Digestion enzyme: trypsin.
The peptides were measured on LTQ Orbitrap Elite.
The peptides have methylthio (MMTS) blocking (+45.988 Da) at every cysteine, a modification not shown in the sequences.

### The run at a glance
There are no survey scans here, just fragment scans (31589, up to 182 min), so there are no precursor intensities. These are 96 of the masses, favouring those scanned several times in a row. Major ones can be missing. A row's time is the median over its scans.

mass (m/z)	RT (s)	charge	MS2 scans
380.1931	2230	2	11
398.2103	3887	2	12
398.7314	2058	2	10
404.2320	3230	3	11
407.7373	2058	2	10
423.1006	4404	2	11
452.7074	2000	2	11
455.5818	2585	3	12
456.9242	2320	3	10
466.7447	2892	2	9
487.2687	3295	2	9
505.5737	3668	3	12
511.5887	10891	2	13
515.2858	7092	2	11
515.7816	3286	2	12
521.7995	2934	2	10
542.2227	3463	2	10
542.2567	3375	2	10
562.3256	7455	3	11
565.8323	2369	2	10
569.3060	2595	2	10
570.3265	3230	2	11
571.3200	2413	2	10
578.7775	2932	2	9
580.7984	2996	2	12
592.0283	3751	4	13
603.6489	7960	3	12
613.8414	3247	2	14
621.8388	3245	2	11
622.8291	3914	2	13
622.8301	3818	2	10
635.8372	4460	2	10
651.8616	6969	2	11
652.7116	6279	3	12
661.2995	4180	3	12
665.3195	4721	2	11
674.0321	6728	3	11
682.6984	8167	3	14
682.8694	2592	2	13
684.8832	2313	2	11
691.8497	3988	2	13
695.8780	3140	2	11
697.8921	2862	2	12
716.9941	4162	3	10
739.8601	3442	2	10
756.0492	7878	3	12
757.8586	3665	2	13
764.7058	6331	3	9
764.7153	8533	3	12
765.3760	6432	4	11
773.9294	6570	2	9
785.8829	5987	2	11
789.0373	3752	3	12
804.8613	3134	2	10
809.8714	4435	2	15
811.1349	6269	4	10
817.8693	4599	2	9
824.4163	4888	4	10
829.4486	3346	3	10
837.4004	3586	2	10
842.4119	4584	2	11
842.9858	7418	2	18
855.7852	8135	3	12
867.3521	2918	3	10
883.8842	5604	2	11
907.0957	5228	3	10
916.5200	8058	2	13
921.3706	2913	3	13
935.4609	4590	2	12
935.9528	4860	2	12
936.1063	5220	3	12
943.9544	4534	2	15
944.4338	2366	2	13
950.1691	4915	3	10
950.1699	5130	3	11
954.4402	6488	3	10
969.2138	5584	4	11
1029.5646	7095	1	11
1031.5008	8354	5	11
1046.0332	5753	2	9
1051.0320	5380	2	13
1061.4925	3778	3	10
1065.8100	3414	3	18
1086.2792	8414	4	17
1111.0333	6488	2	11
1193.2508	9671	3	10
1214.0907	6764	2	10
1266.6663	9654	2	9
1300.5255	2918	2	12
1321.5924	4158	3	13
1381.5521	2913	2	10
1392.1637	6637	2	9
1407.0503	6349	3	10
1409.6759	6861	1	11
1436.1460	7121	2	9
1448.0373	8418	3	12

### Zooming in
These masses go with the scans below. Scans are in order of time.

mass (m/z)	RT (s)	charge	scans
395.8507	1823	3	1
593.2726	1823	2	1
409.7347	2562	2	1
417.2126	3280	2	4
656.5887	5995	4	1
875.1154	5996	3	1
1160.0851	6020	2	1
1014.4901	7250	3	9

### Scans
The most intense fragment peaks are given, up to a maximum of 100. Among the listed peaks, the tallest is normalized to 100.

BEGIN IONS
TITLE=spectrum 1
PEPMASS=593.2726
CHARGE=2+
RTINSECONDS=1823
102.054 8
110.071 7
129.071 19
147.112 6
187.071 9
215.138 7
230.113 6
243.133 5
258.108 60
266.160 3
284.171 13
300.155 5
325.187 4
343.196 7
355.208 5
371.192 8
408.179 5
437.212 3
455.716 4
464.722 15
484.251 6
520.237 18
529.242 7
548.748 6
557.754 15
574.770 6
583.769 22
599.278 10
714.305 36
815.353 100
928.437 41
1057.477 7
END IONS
Explained peaks: 147.112 is y1 +K | 284.171 is y2 +H | 355.208 is y3 +A | 484.251 is y4 +E | 599.278 is y5 +D | 714.305 is y6 +D | 815.353 is y7 +T | 408.179 is y7^2 | 928.437 is y8 +L | 464.722 is y8^2 | 1057.477 is y9 +E | 529.242 is y9^2 | 557.754 is y10^2 +G | 258.108 is b3 +AGE | 371.192 is b4 +L | 266.160 is y2-18 | 455.716 is y8-18^2 | 520.237 is y9-18^2 | 548.748 is y10-18^2 | 230.113 is a3 | 343.196 is a4 | 187.071 is internal-GE | 215.138 is internal-LT | 243.133 is internal-EL | 300.155 is internal-GEL | 102.054 is E immonium | 110.071 is H immonium
Candidate sequences:
* AGELTDDEAHK (99%)

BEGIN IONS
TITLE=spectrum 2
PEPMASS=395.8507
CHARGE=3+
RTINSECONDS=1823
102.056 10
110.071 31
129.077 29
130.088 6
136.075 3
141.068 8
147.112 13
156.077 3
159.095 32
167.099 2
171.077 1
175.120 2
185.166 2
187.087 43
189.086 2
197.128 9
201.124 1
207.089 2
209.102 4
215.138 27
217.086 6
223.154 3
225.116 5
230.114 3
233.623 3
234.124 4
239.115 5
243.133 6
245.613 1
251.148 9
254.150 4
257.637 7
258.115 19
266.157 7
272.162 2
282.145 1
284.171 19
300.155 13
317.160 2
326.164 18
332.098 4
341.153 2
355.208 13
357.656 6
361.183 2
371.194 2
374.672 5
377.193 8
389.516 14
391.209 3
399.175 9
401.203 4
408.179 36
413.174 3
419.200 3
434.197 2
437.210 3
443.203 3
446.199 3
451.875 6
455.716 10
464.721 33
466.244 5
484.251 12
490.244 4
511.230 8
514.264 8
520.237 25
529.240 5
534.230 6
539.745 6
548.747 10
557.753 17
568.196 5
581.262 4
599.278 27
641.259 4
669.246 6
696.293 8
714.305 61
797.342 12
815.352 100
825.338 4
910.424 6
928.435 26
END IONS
The same neutral mass as scan 1, at another charge and at about the same time. Recurring here: that scan's y5, y6, y7, y7^2, y8, y8^2, y9^2 and y10^2.
Explained peaks: 147.112 is y1 +K | 284.171 is y2 +H | 355.208 is y3 +A | 484.251 is y4 +E | 599.278 is y5 +D | 714.305 is y6 +D | 357.656 is y6^2 | 815.352 is y7 +T | 408.179 is y7^2 | 928.435 is y8 +L | 464.721 is y8^2 | 529.240 is y9^2 +E | 557.753 is y10^2 +G | 371.194 is b4 | 130.088 is y1-17 | 466.244 is y4-18 | 233.623 is y4-18^2 | 581.262 is y5-18 | 696.293 is y6-18 | 797.342 is y7-18 | 399.175 is y7-18^2 | 910.424 is y8-18 | 455.716 is y8-18^2 | 520.237 is y9-18^2 | 548.747 is y10-18^2 | 230.114 is a3 | 197.128 is internal-LT-18 | 209.102 is internal-AH | 215.138 is internal-LT | 243.133 is internal-EL | 282.145 is internal-GEL-18 | 300.155 is internal-GEL | 401.203 is internal-GELT | 102.056 is E immonium | 110.071 is H immonium
Candidate sequences:
* AGELTDDEAHK (99%)

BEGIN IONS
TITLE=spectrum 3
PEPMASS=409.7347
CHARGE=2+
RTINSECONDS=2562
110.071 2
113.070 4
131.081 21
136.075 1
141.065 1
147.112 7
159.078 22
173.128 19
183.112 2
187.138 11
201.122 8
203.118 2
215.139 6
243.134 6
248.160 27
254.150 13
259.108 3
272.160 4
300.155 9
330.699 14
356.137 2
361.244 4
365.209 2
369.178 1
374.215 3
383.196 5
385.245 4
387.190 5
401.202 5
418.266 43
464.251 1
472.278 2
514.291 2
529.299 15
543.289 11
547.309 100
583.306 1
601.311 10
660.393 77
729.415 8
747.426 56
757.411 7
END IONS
Explained peaks: 147.112 is y1 +K | 248.160 is y2 +T | 361.244 is y3 +I | 418.266 is y4 +G | 547.309 is y5 +E | 660.393 is y6 +I | 330.699 is y6^2 | 747.426 is y7 +S | 374.215 is y7^2 | 159.078 is b2 +AS | 272.160 is b3 +I | 401.202 is b4 +E | 201.122 is y4-17^2 | 529.299 is y5-18 | 729.415 is y7-18 | 365.209 is y7-18^2 | 141.065 is b2-18 | 254.150 is b3-18 | 383.196 is b4-18 | 131.081 is a2 | 215.139 is internal-IT | 243.134 is internal-IE | 300.155 is internal-IEG | 387.190 is internal-SIEG
Candidate sequences:
* ASIEGITK (99%)

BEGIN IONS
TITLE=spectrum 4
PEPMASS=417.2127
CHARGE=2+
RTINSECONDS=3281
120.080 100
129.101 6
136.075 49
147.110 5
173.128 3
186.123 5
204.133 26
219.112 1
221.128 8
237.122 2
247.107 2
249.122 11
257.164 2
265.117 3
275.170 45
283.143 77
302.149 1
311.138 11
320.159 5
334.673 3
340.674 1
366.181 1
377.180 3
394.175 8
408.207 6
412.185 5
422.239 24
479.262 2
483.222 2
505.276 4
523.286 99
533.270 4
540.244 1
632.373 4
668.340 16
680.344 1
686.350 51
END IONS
Explained peaks: 204.133 is y2 +GK | 275.170 is y3 +A | 422.239 is y4 +F | 523.286 is y5 +T | 686.350 is y6 +Y | 311.138 is b2 +FY | 412.185 is b3 +T | 129.101 is y1-18 | 186.123 is y2-18 | 505.276 is y5-18 | 668.340 is y6-18 | 334.673 is y6-18^2 | 394.175 is b3-18 | 283.143 is a2 | 408.207 is p-18^2 | 219.112 is internal-FA | 221.128 is internal-TF-28 | 237.122 is internal-YT-28 | 247.107 is internal-YT-18 | 249.122 is internal-TF | 265.117 is internal-YT | 302.149 is internal-TFA-18 | 320.159 is internal-TFA | 377.180 is internal-TFAG | 483.222 is internal-YTFA | 120.080 is F immonium | 136.075 is Y immonium
Candidate sequences:
* FYTFAGK (99%)

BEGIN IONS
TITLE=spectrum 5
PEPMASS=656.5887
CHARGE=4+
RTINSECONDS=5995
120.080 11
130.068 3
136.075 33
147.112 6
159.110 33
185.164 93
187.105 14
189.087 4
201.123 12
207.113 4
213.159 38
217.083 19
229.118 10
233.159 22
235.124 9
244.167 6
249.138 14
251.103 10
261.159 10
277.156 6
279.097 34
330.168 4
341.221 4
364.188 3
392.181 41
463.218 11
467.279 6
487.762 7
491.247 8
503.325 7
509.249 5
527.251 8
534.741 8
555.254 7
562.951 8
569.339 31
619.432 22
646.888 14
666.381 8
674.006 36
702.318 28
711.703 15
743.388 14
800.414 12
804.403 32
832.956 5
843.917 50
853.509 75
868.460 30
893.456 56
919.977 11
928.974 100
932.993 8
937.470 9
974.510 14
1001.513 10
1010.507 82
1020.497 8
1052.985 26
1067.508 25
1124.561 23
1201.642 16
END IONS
Explained peaks: 147.112 is y1 +K | 503.325 is y5 | 666.381 is y6 +Y | 974.510 is y10 | 487.762 is y10^2 | 1201.642 is y13 +GGL | 743.388 is y15^2 +HF | 800.414 is y16^2 +N | 843.917 is y17^2 +S | 562.951 is y17^3 | 893.456 is y18^2 +V | 928.974 is y19^2 +A | 1010.507 is y20^2 +Y | 674.006 is y20^3 | 711.703 is y21^3 +L | 1124.561 is y22^2 +D | 804.403 is y23^3 +Y | 213.159 is b2 +VI | 491.247 is b4 +YD | 201.123 is y2-17 | 919.977 is y19-18^2 | 1001.513 is y20-18^2 | 185.164 is a2 | 229.118 is internal-DL | 251.103 is internal-YD-28 | 277.156 is internal-IY | 279.097 is internal-YD | 392.181 is internal-IYD | 463.218 is internal-DLYA | 120.080 is F immonium | 136.075 is Y immonium
Candidate sequences:
* VIYDLYAVSNHFGGLGGGHYTALAK (99%)

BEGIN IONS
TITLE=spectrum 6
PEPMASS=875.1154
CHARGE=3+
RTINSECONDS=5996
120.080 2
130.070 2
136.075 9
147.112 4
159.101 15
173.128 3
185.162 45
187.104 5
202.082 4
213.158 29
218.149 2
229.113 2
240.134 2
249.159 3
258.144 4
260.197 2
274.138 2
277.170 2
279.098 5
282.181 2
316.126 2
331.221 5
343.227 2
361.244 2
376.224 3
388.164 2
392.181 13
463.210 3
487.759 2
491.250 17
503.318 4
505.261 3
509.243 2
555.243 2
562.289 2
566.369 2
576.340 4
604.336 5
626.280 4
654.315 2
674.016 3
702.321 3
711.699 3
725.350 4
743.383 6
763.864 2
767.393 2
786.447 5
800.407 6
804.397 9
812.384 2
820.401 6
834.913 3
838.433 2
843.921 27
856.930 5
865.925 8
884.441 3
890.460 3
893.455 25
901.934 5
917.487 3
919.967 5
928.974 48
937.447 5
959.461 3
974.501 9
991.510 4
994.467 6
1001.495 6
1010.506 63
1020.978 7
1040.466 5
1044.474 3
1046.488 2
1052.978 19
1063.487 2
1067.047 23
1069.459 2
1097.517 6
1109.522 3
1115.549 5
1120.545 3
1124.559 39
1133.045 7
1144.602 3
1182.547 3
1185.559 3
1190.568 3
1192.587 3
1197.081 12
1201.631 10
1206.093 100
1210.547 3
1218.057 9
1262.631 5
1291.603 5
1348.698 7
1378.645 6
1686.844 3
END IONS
Same neutral mass as scan 5, at another charge and at about the same time. Shared peaks include scan 5's y15^2, y16^2, y17^2, y18^2, y19^2, y20^2, y22^2 and y23^3.
Explained peaks: 147.112 is y1 +K | 218.149 is y2 +A | 503.318 is y5 +TAL | 917.487 is y9 | 974.501 is y10 +G | 487.759 is y10^2 | 1144.602 is y12 +GL | 1201.631 is y13 +G | 1348.698 is y14 +F | 743.383 is y15^2 +H | 800.407 is y16^2 +N | 1686.844 is y17 +S | 843.921 is y17^2 | 893.455 is y18^2 +V | 928.974 is y19^2 +A | 1010.506 is y20^2 +Y | 1067.047 is y21^2 +L | 1124.559 is y22^2 +D | 1206.093 is y23^2 +Y | 804.397 is y23^3 | 1262.631 is y24^2 +I | 213.158 is b2 +VI | 376.224 is b3 +Y | 491.250 is b4 +D | 604.336 is b5 +L | 767.393 is b6 +Y | 838.433 is b7 +A | 834.913 is y17-18^2 | 884.441 is y18-18^2 | 919.967 is y19-18^2 | 1001.495 is y20-18^2 | 1115.549 is y22-18^2 | 1197.081 is y23-18^2 | 185.162 is a2 | 576.340 is a5 | 202.082 is internal-SN | 240.134 is internal-AVS-18 | 258.144 is internal-AVS | 279.098 is internal-YD | 392.181 is internal-IYD | 555.243 is internal-YDLY | 120.080 is F immonium | 136.075 is Y immonium
Candidate sequences:
* VIYDLYAVSNHFGGLGGGHYTALAK (99%)

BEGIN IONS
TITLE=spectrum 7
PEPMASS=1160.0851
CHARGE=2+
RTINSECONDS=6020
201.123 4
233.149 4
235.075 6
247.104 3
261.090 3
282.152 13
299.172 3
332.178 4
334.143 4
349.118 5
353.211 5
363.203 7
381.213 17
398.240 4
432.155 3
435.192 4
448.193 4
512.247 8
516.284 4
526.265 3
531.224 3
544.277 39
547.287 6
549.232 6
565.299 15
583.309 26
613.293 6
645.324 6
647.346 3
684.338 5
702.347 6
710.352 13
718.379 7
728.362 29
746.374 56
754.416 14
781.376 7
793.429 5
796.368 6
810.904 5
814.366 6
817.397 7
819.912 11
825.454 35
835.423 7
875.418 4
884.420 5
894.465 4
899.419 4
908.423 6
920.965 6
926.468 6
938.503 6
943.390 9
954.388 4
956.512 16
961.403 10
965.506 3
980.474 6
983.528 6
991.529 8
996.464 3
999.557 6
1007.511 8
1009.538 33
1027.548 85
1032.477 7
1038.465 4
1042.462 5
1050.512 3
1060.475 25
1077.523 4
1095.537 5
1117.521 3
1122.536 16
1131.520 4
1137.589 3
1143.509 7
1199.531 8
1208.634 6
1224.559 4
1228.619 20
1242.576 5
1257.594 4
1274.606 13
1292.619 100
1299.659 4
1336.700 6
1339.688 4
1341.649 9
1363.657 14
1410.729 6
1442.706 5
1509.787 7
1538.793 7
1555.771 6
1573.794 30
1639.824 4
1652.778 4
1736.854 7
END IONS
Explained peaks: 233.149 is y2 +TL | 781.376 is y7 | 980.474 is y9 +AQ | 1292.619 is y13 | 1363.657 is y14 +A | 1573.794 is y16 +PL | 1736.854 is y17 +Y | 583.309 is b6 | 746.374 is b7 +Y | 956.512 is b9 +PL | 1027.548 is b10 +A | 1339.688 is b14 | 1410.729 is b15 +A | 1538.793 is b16 +Q | 1639.824 is b17 +T | 1228.619 is y13-64 | 1274.606 is y13-18 | 1299.659 is y14-64 | 1509.787 is y16-64 | 1555.771 is y16-18 | 565.299 is b6-18 | 728.362 is b7-18 | 938.503 is b9-18 | 1009.538 is b10-18 | 718.379 is a7 | 999.557 is a10 | 201.123 is internal-VT | 235.075 is internal-SM[Oxidation] | 334.143 is internal-SM[Oxidation]V | 349.118 is internal-NSM[Oxidation] | 381.213 is internal-PPSV | 435.192 is internal-SM[Oxidation]VT | 512.247 is internal-PGSAAQ | 544.277 is internal-PPSVY
Candidate sequences:
* TTPPSVYPLAPGSAAQTNSM[Oxidation]VTL (90%)

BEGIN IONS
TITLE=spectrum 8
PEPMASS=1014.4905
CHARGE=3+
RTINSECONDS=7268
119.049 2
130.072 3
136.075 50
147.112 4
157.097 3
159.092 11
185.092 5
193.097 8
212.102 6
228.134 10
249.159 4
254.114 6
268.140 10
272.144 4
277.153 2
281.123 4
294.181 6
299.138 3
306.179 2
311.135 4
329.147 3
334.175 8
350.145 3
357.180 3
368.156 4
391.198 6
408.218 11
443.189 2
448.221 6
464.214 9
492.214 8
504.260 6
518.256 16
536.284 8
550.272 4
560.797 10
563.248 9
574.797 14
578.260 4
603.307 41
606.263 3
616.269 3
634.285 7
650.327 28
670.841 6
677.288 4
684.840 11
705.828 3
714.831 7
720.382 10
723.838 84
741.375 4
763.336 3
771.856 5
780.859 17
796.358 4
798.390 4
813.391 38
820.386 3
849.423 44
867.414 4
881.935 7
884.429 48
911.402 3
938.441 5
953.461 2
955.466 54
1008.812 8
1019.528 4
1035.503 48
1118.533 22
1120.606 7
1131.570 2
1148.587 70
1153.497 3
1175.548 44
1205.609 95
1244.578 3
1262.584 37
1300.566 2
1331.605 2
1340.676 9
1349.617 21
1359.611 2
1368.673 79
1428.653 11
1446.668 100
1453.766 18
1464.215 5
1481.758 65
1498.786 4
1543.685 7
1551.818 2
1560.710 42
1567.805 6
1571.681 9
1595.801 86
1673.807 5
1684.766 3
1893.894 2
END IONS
Explained peaks: none made
Candidate sequences: no peptide assigned

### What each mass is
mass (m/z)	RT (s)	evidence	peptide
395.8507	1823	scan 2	AGELTDDEAHK
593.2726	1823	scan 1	AGELTDDEAHK
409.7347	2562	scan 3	ASIEGITK
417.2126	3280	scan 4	FYTFAGK
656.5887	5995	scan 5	VIYDLYAVSNHFGGLGGGHYTALAK
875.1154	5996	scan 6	VIYDLYAVSNHFGGLGGGHYTALAK
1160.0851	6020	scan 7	TTPPSVYPLAPGSAAQTNSM[Oxidation]VTL
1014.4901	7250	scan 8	unknown